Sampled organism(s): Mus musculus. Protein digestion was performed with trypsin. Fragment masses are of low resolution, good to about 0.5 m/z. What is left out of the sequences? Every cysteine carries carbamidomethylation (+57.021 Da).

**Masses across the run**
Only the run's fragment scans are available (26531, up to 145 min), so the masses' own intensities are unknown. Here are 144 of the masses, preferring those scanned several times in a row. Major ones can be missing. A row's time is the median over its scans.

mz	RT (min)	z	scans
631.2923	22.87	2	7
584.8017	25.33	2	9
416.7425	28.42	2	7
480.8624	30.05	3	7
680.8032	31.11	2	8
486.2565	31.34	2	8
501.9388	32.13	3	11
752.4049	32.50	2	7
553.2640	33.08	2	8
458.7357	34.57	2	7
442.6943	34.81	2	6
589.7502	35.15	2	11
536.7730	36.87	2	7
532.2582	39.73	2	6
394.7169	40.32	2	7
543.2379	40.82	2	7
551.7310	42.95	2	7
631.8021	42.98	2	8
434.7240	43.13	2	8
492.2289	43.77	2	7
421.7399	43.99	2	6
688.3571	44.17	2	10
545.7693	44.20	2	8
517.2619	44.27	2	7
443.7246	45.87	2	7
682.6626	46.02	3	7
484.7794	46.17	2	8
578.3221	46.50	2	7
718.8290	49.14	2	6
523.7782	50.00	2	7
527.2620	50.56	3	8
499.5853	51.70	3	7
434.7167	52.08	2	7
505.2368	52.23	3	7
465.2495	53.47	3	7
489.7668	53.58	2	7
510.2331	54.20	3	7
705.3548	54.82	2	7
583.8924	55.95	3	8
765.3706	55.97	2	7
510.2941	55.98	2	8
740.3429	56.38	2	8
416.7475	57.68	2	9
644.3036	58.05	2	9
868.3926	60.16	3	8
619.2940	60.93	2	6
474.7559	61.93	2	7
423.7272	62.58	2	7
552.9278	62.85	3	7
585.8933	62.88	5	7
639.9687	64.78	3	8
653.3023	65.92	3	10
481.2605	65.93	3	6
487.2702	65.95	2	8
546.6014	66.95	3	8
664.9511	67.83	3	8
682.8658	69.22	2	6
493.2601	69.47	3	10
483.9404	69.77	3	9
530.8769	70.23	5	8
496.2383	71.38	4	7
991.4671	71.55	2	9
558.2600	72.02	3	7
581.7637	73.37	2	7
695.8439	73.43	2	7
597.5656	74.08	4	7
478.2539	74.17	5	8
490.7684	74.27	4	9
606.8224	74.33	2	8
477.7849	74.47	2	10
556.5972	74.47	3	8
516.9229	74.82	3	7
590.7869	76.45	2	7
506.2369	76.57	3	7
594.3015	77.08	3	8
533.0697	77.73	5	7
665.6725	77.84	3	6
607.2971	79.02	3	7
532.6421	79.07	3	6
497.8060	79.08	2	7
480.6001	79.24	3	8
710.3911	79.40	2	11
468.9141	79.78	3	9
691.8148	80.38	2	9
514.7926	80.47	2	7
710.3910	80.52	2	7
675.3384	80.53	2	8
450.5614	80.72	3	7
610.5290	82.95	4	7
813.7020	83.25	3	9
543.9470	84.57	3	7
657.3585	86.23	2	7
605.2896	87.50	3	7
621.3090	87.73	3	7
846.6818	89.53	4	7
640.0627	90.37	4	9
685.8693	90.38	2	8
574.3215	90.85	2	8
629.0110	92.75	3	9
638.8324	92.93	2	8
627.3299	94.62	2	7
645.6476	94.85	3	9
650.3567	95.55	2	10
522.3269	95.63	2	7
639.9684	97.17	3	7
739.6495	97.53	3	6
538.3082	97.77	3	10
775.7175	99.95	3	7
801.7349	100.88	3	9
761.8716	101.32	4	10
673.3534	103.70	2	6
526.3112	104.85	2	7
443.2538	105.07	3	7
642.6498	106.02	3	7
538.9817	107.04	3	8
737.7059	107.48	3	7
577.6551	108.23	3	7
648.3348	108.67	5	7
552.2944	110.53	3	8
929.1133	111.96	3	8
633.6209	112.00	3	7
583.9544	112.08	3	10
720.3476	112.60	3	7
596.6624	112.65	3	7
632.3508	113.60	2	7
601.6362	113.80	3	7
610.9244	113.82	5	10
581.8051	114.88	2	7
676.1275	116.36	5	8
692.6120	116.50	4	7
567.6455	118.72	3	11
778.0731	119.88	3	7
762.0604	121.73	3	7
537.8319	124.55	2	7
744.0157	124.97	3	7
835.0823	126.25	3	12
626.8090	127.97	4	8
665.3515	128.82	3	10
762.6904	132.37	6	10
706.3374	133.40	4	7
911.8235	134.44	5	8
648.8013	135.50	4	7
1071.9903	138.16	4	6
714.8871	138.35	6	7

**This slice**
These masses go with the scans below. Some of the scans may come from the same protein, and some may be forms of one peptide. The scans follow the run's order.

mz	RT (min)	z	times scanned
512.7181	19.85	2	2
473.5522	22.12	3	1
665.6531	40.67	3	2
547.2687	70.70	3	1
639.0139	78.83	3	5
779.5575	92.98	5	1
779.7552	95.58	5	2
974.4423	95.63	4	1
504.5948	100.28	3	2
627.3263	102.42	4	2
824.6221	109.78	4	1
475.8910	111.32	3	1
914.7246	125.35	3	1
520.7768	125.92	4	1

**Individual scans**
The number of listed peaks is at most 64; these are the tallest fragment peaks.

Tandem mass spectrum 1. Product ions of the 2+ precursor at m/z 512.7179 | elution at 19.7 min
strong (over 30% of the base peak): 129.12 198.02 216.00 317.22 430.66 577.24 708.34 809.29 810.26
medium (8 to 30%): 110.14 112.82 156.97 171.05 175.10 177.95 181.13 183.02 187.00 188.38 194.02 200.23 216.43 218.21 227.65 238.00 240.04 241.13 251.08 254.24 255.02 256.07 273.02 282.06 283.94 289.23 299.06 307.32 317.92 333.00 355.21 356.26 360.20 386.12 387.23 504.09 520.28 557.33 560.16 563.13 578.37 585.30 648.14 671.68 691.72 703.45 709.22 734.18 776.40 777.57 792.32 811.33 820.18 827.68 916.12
Assigned peaks: 175.10 -> y1, 360.20 -> y3, 520.28 -> y4, 577.24 -> y5, 708.34 -> y6, 809.29 -> y7, 216.00 -> b2, 317.22 -> b3, 792.32 -> y7-NH3, 198.02 -> b2-H2O, 299.06 -> b3-H2O, 289.23 -> a3 or y5++, 578.37 -> y5 M+1, 709.22 -> y6 M+1
Best candidate: TNTMGCGQR
Confidence: secure, 99%
Next best: none close
Source protein: Coagulation factor XII (F12, Q80YC5)

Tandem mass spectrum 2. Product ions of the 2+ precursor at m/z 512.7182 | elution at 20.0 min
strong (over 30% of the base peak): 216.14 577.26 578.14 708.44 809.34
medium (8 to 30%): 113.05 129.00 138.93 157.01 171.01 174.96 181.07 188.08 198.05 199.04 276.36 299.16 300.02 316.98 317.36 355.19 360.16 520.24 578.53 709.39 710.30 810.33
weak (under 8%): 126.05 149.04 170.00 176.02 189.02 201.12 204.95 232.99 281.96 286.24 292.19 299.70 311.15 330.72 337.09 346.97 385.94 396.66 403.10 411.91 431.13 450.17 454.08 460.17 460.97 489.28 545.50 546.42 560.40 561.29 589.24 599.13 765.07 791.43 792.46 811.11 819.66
Same precursor as scan 1 and at about the same time. Shared peaks include scan 1's b2, y3, y4, y5, y6 and y7.
Assigned peaks: 360.16 -> y3, 520.24 -> y4, 577.26 -> y5, 708.44 -> y6, 809.34 -> y7, 216.14 -> b2, 286.24 -> y2-NH3, 791.43 -> y7-H2O, 198.05 -> b2-H2O, 199.04 -> b2-NH3, 299.16 -> b3-H2O, 431.13 -> b4-NH3, 188.08 -> a2, 578.14 -> y5 M+1, 709.39 -> y6 M+1, 810.33 -> y7 M+1
Best candidate: TNTMGCGQR
Confidence: secure, 99%
Next best: none close
Source protein: Coagulation factor XII (F12, Q80YC5)

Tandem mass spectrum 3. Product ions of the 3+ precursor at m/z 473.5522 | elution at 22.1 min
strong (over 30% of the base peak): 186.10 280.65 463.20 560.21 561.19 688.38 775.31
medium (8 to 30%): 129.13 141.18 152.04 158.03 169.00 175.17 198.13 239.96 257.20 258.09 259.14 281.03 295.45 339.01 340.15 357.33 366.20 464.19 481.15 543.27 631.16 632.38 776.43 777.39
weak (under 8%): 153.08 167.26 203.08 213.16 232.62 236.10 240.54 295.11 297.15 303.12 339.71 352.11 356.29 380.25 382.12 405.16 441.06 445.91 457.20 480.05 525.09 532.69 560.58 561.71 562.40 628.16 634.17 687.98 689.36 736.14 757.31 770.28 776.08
Assigned peaks: 175.17 -> y1, 303.12 -> y2, 152.04 -> y2++, 463.20 -> y3, 560.21 -> y4, 280.65 -> y4++, 631.16 -> y5, 688.38 -> y6, 775.31 -> y7, 186.10 -> b2, 257.20 -> b3, 366.20 -> b8++, 543.27 -> y4-NH3, 169.00 -> b2-NH3, 297.15 -> b4-NH3, 357.33 -> b8-H2O++, 158.03 -> a2 or y1-NH3, 464.19 -> y3 M+1, 689.36 -> y6 M+1
Best candidate: GQAGTTQSGAPCQR
Confidence: secure, 99%
Next best: none close
Source protein: Coagulation factor XII (F12, Q80YC5)

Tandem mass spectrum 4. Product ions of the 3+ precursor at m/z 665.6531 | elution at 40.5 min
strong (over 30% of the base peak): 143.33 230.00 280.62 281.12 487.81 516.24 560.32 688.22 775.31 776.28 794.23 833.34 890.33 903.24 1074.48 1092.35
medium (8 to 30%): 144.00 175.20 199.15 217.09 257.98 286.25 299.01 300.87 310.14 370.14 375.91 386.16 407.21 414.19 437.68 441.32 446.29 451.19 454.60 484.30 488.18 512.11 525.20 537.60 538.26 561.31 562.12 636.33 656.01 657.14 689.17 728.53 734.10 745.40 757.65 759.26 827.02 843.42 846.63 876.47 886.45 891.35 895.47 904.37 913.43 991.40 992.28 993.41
Against scan 3, this peptide measures about 576.30 Da heavier. Recurring here: scan 3's y4, y4++, y6 and y7. Shifted by that mass: that scan's b3 to 833.34 (b8 here).
Assigned peaks: 560.32 -> y4, 280.62 -> y4++, 688.22 -> y6, 775.31 -> y7, 903.24 -> y8, 257.98 -> b3, 833.34 -> b8, 890.33 -> b9, 991.40 -> b10, 1092.35 -> b11, 1074.48 -> b11-H2O, 230.00 -> a3, 561.31 -> y4 M+1, 689.17 -> y6 M+1, 891.35 -> b9 M+1, 904.37 -> y8 M+1, 992.28 -> b10 M+1
Best candidate: GLSYRGQAGTTQSGAPCQR
Confidence: secure, 99%
Next best: none close
Source protein: Coagulation factor XII (F12, Q80YC5)

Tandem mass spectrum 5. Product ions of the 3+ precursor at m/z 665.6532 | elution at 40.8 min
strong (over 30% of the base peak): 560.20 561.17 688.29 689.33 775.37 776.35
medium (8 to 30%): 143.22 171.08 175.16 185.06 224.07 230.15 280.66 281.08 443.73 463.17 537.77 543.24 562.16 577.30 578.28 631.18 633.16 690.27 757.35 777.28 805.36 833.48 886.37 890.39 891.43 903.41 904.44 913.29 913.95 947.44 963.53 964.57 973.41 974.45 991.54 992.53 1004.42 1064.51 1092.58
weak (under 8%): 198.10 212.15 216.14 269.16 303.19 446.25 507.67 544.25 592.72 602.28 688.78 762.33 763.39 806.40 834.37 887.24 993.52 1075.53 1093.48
The same precursor as scan 4 and at about the same time. Shared peaks include that scan's b8, b9, b10, b11, y4, y6, y7 and y8.
Assigned peaks: 175.16 -> y1, 303.19 -> y2, 463.17 -> y3, 560.20 -> y4, 631.18 -> y5, 688.29 -> y6, 775.37 -> y7, 903.41 -> y8, 1004.42 -> y9, 913.29 -> y17++, 171.08 -> b2, 577.30 -> b5, 762.33 -> b7, 833.48 -> b8, 890.39 -> b9, 991.54 -> b10, 1092.58 -> b11, 543.24 -> y4-NH3, 757.35 -> y7-H2O, 886.37 -> y8-NH3, 973.41 -> b10-H2O, 974.45 -> b10-NH3, 1075.53 -> b11-NH3, 537.77 -> b11-H2O++, 230.15 -> a3, 805.36 -> a8, 561.17 -> y4 M+1, 776.35 -> y7 M+1, 834.37 -> b8 M+1, 887.24 -> y8-NH3 M+1, 992.53 -> b10 M+1, 1093.48 -> b11 M+1
Best candidate: GLSYRGQAGTTQSGAPCQR
Confidence: secure, 99%
Next best: none close
Source protein: Coagulation factor XII (F12, Q80YC5)

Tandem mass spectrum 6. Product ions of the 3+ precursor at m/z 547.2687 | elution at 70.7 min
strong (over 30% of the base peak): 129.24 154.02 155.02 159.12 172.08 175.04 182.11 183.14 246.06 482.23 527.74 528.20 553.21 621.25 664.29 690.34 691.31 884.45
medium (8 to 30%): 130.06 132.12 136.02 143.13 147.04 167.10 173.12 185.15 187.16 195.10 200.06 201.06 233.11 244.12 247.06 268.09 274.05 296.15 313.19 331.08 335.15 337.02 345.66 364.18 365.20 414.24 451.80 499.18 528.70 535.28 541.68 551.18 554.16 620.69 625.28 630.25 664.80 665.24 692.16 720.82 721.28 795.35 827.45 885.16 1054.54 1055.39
Assigned peaks: 175.04 -> y1, 335.15 -> y2, 482.23 -> y3, 553.21 -> y4, 690.34 -> y5, 345.66 -> y5++, 827.45 -> y6, 884.45 -> y7, 499.18 -> y8++, 1054.54 -> y9, 528.20 -> y9++, 621.25 -> y10++, 664.29 -> y11++, 720.82 -> y12++, 200.06 -> b2, 313.19 -> b3, 182.11 -> b2-H2O, 296.15 -> b3-NH3, 625.28 -> b6-H2O, 172.08 -> a2, 414.24 -> y6++ or y10+++, 535.28 -> y4-H2O or b10-H2O++, 159.12 -> W immonium, 554.16 -> y4 M+1, 691.31 -> y5 M+1, 1055.39 -> y9 M+1
Best candidate: QALSWGLGHHAFCR
Confidence: secure, 99%
Next best: none close
Source protein: Coagulation factor XII (F12, Q80YC5)

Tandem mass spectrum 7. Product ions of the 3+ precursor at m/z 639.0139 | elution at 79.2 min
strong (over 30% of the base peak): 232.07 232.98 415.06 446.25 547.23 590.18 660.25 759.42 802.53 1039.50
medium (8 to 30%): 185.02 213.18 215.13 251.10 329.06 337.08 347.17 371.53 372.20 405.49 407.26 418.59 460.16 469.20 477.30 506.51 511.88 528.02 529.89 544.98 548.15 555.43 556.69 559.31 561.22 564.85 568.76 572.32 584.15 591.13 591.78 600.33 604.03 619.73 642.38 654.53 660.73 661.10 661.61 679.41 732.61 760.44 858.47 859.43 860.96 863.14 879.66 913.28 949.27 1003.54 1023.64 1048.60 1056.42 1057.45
Assigned peaks: 232.07 -> y2, 347.17 -> y3, 446.25 -> y4, 547.23 -> y5, 660.25 -> y6, 759.42 -> y7, 858.47 -> y8, 590.18 -> b5, 802.53 -> b7, 215.13 -> y2-NH3, 572.32 -> b5-H2O, 548.15 -> y5 M+1, 591.13 -> b5 M+1, 760.44 -> y7 M+1
Best candidate: KFKDAPDGPTVVLTVDGR
Confidence: secure, 99%
Next best: none close
Source protein: Coagulation factor XII (F12, Q80YC5)

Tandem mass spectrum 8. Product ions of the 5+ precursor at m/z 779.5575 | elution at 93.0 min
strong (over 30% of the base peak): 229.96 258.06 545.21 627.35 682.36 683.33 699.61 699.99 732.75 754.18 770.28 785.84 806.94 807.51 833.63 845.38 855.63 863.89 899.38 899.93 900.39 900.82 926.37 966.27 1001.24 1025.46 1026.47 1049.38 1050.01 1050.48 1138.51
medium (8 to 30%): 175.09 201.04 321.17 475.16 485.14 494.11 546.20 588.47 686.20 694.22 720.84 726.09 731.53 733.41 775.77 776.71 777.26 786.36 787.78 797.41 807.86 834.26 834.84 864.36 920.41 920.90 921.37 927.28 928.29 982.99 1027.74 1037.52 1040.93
Assigned peaks: 175.09 -> y1, 545.21 -> y4, 682.36 -> y5, 797.41 -> y6, 926.37 -> y7, 1025.46 -> y8, 1138.51 -> y9, 806.94 -> y14++, 863.89 -> y15++, 920.41 -> y16++, 1049.38 -> y18++, 699.99 -> y18+++, 770.28 -> b7, 966.27 -> b9, 1037.52 -> b10, 785.84 -> b15++, 899.38 -> b17++, 546.20 -> y4 M+1, 683.33 -> y5 M+1, 927.28 -> y7 M+1, 1026.47 -> y8 M+1
Best candidate: GSEAHCKPVASQACSINPCLNGGSCLLVEDHPLCR
Confidence: probable, 90%
Next best: none close
Source protein: Coagulation factor XII (F12, Q80YC5)

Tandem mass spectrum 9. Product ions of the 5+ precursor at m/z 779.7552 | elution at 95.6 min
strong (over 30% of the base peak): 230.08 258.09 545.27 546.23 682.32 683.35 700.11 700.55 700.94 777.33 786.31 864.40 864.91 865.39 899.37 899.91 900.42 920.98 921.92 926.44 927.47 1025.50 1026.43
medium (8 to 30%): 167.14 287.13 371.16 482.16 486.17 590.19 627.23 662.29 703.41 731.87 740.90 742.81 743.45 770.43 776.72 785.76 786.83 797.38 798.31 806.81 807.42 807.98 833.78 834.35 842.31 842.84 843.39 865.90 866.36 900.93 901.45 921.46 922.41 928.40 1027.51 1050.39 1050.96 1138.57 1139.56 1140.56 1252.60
Against scan 8, this peptide measures about 0.99 Da heavier. Recurring here: scan 8's b17++, y4, y5, y6, y7, y8, y9 and y18+++.
Assigned peaks: 545.27 -> y4, 682.32 -> y5, 797.38 -> y6, 926.44 -> y7, 1025.50 -> y8, 1138.57 -> y9, 864.40 -> y15++, 920.98 -> y16++, 700.11 -> y18+++, 482.16 -> b5, 770.43 -> b7, 1252.60 -> b12, 786.31 -> b15++, 842.31 -> b16++, 899.37 -> b17++, 546.23 -> y4 M+1, 683.35 -> y5 M+1
Best candidate: GSEAHCKPVASQACSINPCLN[Deamidated]GGSCLLVEDHPLCR
Confidence: favoured, 75%
Next best: none close
Source protein: Coagulation factor XII (F12, Q80YC5), if the peptide is right

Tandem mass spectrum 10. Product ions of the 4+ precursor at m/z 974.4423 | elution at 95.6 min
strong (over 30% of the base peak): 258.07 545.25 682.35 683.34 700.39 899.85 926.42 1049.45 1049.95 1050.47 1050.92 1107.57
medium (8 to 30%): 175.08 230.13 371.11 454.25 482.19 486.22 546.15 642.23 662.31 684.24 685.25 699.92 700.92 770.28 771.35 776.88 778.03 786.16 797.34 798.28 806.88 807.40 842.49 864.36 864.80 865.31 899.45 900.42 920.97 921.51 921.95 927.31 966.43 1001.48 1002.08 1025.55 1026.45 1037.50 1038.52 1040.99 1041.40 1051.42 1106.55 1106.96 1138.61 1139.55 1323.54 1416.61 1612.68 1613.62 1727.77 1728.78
Against scan 8, this peptide measures about 0.99 Da heavier. Recurring here: that scan's y5, y6, y7, y8, y9, y14++, y15++ and y18+++.
Assigned peaks: 175.08 -> y1, 545.25 -> y4, 682.35 -> y5, 797.34 -> y6, 926.42 -> y7, 1025.55 -> y8, 1138.61 -> y9, 1612.68 -> y14, 806.88 -> y14++, 1727.77 -> y15, 864.36 -> y15++, 920.97 -> y16++, 1049.95 -> y18++, 700.39 -> y18+++, 1106.96 -> y19++, 482.19 -> b5, 642.23 -> b6, 770.28 -> b7, 966.43 -> b9, 1037.50 -> b10, 1323.54 -> b13, 662.31 -> b13++, 786.16 -> b15++, 842.49 -> b16++, 899.85 -> b17++, 1107.57 -> b11-NH3, 546.15 -> y4 M+1, 683.34 -> y5 M+1, 771.35 -> b7 M+1, 927.31 -> y7 M+1, 1613.62 -> y14 M+1, 1728.78 -> y15 M+1
Best candidate: GSEAHCKPVASQACSINPCLN[Deamidated]GGSCLLVEDHPLCR
Confidence: probable, 95%
Next best: none close
Source protein: Coagulation factor XII (F12, Q80YC5)

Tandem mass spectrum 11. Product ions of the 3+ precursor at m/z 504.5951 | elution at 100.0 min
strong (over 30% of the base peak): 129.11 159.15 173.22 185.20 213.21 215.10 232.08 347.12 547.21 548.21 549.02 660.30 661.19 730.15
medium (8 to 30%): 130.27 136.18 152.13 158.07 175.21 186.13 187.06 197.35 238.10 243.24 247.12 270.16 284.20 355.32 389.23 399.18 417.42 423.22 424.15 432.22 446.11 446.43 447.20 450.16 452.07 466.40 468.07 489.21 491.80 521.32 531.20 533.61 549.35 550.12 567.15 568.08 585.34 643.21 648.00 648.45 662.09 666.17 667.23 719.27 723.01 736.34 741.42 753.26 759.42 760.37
Against scan 7, this peptide measures about 403.26 Da lighter. Shared peaks include that scan's y2, y3, y4, y5, y6 and y7. Moved by the same mass: that scan's b5 to 187.06 (b2 here), b7 to 399.18 (b4 here).
Assigned peaks: 175.21 -> y1, 232.08 -> y2, 347.12 -> y3, 446.11 -> y4, 547.21 -> y5, 660.30 -> y6, 759.42 -> y7, 187.06 -> b2, 399.18 -> b4, 753.26 -> b8, 158.07 -> y1-NH3, 159.15 -> a2, 760.37 -> y7 M+1
Best candidate: DAPDGPTVVLTVDGR
Confidence: secure, 99%
Next best: none close
Source protein: Coagulation factor XII (F12, Q80YC5)

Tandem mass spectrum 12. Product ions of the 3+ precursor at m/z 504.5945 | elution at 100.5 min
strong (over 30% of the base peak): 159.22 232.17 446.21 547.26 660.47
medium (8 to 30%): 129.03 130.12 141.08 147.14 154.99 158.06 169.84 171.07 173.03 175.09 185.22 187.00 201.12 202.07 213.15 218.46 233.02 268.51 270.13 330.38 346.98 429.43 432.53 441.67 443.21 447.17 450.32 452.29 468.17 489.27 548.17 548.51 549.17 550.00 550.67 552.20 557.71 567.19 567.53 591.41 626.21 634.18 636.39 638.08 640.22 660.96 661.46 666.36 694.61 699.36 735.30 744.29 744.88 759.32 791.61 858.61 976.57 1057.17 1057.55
The same precursor as scan 11 and at about the same time. Recurring here: scan 11's b2, y1, y2, y4, y5 and y7.
Assigned peaks: 175.09 -> y1, 232.17 -> y2, 446.21 -> y4, 547.26 -> y5, 759.32 -> y7, 858.61 -> y8, 699.36 -> y14++, 187.00 -> b2, 158.06 -> y1-NH3, 735.30 -> b8-H2O, 159.22 -> a2, 660.47 -> y6 or b14-H2O++, 447.17 -> y4 M+1, 548.17 -> y5 M+1
Best candidate: DAPDGPTVVLTVDGR
Confidence: secure, 99%
Next best: none close
Source protein: Coagulation factor XII (F12, Q80YC5)

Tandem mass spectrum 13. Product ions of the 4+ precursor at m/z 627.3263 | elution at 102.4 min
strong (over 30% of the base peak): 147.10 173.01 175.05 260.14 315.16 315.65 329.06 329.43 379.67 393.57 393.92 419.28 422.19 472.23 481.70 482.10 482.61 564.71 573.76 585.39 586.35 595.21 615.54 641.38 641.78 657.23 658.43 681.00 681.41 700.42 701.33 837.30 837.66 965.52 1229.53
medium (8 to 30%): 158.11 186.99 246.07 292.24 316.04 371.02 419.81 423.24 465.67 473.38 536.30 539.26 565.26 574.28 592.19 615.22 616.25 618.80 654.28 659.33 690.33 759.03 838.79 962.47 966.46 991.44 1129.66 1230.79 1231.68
Assigned peaks: 175.05 -> y1, 472.23 -> y4, 585.39 -> y5, 700.42 -> y6, 837.30 -> y7, 419.28 -> y7++, 965.52 -> y8, 565.26 -> y9++, 1229.53 -> y10, 615.54 -> y10++, 759.03 -> y13++, 657.23 -> b5, 329.06 -> b5++, 393.57 -> b6++, 422.19 -> b7++, 539.26 -> b9++, 690.33 -> b12++, 641.38 -> b16+++, 158.11 -> y1-NH3, 962.47 -> a8, 966.46 -> y8 M+1
Best candidate: SYRLHEGFSSITYQHDLALLR
Confidence: secure, 99%
Next best: none close
Source protein: Coagulation factor XII (F12, Q80YC5)

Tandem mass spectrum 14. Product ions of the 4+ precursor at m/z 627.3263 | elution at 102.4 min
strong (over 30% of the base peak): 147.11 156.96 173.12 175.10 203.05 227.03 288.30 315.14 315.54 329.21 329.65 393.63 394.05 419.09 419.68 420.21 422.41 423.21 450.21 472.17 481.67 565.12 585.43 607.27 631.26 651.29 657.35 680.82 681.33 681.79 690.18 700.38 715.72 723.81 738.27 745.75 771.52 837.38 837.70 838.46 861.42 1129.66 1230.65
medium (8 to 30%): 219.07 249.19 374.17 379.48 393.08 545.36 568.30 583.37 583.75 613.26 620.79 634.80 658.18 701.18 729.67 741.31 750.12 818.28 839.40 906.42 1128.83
Same precursor as scan 13 and at about the same time. Shared peaks include that scan's b5++, b7++, b12++, y1, y4, y5, y6 and y7.
Assigned peaks: 175.10 -> y1, 288.30 -> y2, 472.17 -> y4, 585.43 -> y5, 700.38 -> y6, 837.38 -> y7, 715.72 -> y12++, 861.42 -> y15++, 1128.83 -> y19++, 657.35 -> b5, 329.21 -> b5++, 422.41 -> b7++, 690.18 -> b12++, 771.52 -> b13++, 750.12 -> y13-H2O++, 568.30 -> y5-NH3 or y15-H2O+++, 658.18 -> b5 M+1
Best candidate: SYRLHEGFSSITYQHDLALLR
Confidence: secure, 99%
Next best: none close
Source protein: Coagulation factor XII (F12, Q80YC5)

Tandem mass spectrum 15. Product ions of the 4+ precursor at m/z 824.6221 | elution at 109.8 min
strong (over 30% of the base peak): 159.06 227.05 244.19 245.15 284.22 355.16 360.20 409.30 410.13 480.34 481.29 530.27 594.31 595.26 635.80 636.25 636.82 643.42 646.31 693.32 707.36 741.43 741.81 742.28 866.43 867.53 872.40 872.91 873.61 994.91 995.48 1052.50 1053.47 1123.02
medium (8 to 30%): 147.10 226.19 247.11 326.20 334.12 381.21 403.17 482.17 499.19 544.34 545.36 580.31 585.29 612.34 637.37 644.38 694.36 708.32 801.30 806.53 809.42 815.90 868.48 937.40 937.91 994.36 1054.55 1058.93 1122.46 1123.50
Assigned peaks: 147.10 -> y1, 244.19 -> y2, 646.31 -> y5, 809.42 -> y6, 866.43 -> y7, 1052.50 -> y8, 326.20 -> b6++, 499.19 -> b8++, 585.29 -> b10++, 635.80 -> b11++, 741.43 -> b13++, 872.40 -> b15++, 994.91 -> b17++, 1058.93 -> b18++, 1122.46 -> b19++, 381.21 -> b4-NH3, 226.19 -> a2 or y2-H2O, 937.40 -> b16++ or b23+++, 159.06 -> W immonium, 867.53 -> y7 M+1, 1053.47 -> y8 M+1
Best candidate: RPGSRPWCATTPNFDEDQQWGYCLEPK
Confidence: secure, 99%
Next best: none close
Source protein: Coagulation factor XII (F12, Q80YC5)

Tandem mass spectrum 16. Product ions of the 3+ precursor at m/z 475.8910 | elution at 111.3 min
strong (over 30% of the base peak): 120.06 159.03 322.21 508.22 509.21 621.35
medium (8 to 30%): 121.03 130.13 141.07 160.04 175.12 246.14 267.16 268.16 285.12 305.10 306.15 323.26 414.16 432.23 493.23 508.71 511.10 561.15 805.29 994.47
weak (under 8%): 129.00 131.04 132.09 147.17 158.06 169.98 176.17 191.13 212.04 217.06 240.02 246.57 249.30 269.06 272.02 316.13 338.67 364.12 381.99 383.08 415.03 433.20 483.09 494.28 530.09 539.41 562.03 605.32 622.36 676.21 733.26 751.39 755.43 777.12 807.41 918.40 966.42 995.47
Assigned peaks: 175.12 -> y1, 322.21 -> y2, 508.22 -> y3, 621.35 -> y4, 994.47 -> y7, 432.23 -> b3, 561.15 -> b4, 676.21 -> b5, 338.67 -> b5++, 805.29 -> b6, 918.40 -> b7, 158.06 -> y1-NH3, 305.10 -> y2-NH3, 414.16 -> b3-H2O, 267.16 -> a2, 120.06 -> F immonium, 159.03 -> W immonium, 415.03 -> b3-H2O M+1, 562.03 -> b4 M+1, 622.36 -> y4 M+1, 995.47 -> y7 M+1
Best candidate: FFHEN[Deamidated]ELWFR
Confidence: probable, 95%
Next best: none close
Source protein: Coagulation factor XII (F12, Q80YC5)

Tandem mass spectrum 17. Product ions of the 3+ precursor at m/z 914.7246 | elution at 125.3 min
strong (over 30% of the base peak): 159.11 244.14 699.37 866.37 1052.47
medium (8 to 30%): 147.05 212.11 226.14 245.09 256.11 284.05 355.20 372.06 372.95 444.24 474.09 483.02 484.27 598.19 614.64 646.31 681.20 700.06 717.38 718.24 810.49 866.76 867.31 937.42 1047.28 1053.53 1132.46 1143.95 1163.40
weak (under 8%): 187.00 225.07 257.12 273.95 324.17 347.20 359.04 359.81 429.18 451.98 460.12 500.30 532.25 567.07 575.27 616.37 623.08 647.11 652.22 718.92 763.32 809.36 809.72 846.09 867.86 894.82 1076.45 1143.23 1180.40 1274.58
Relative to scan 15, this peptide measures about 553.31 Da lighter. Shared peaks include that scan's y1, y2, y5, y6, y7 and y8. Moved by the same mass, divided by the ion's charge: that scan's b19++ to 846.09 (b14++ here).
Assigned peaks: 147.05 -> y1, 244.14 -> y2, 187.00 -> y3++, 646.31 -> y5, 809.36 -> y6, 866.37 -> y7, 1052.47 -> y8, 1180.40 -> y9, 284.05 -> b2, 444.24 -> b3, 616.37 -> b5, 717.38 -> b6, 846.09 -> b14++, 226.14 -> y2-H2O, 355.20 -> y3-H2O, 1163.40 -> y9-NH3, 598.19 -> b5-H2O, 699.37 -> b6-H2O, 256.11 -> a2, 159.11 -> W immonium, 1053.53 -> y8 M+1
Best candidate: PWCATTPNFDEDQQWGYCLEPK
Confidence: secure, 99%
Next best: none close
Source protein: Coagulation factor XII (F12, Q80YC5)

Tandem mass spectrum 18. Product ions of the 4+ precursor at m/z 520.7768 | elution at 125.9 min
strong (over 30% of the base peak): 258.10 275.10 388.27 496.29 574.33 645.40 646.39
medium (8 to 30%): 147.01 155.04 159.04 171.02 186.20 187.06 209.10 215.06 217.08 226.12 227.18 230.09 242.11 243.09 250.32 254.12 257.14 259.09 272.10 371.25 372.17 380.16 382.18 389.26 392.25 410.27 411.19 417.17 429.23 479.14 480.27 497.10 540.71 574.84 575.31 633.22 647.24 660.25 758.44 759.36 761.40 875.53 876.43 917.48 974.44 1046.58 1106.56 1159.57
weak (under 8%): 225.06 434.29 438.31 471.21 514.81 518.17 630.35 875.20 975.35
Assigned peaks: 147.01 -> y1, 275.10 -> y2, 388.27 -> y3, 574.33 -> y4, 645.40 -> y5, 758.44 -> y6, 518.17 -> y8++, 1106.56 -> y9, 243.09 -> b2, 496.29 -> b5, 875.53 -> b8, 438.31 -> b8++, 974.44 -> b9, 1159.57 -> b11, 257.14 -> y2-H2O, 258.10 -> y2-NH3, 371.25 -> y3-NH3, 225.06 -> b2-H2O, 226.12 -> b2-NH3, 380.16 -> b4-NH3, 215.06 -> a2, 159.04 -> W immonium, 389.26 -> y3 M+1, 497.10 -> b5 M+1, 646.39 -> y5 M+1
Best candidate: NKPGVYTDVANYLAWIQK
Confidence: secure, 99%
Next best: none close
Source protein: Coagulation factor XII (F12, Q80YC5)

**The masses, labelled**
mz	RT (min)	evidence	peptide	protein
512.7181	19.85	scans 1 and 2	TNTMGCGQR	F12
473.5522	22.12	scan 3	GQAGTTQSGAPCQR	F12
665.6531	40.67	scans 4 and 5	GLSYRGQAGTTQSGAPCQR	F12
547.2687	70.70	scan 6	QALSWGLGHHAFCR	F12
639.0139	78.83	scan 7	KFKDAPDGPTVVLTVDGR	F12
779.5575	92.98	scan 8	GSEAHCKPVASQACSINPCLNGGSCLLVEDHPLCR	F12
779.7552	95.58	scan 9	GSEAHCKPVASQACSINPCLN[Deamidated]GGSCLLVEDHPLCR (uncertain)	F12, if the peptide is right
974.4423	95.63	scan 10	GSEAHCKPVASQACSINPCLN[Deamidated]GGSCLLVEDHPLCR	F12
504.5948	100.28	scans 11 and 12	DAPDGPTVVLTVDGR	F12
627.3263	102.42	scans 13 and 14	SYRLHEGFSSITYQHDLALLR	F12
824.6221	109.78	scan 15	RPGSRPWCATTPNFDEDQQWGYCLEPK	F12
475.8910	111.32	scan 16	FFHEN[Deamidated]ELWFR	F12
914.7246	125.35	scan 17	PWCATTPNFDEDQQWGYCLEPK	F12
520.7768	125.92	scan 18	NKPGVYTDVANYLAWIQK	F12

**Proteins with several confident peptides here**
- Scans 1, 2, 3, 4, 5, 6, 7, 8, 10, 11, 12, 13, 14, 15, 16, 17 and 18: 12 peptides of Coagulation factor XII (F12, Q80YC5). These scans cover residues 28-45, 66-92, 143-152, 165-199, 222-240, 254-267, 336-344, 428-448 and 576-593 of its 597 residues. Scan 9 may belong here too.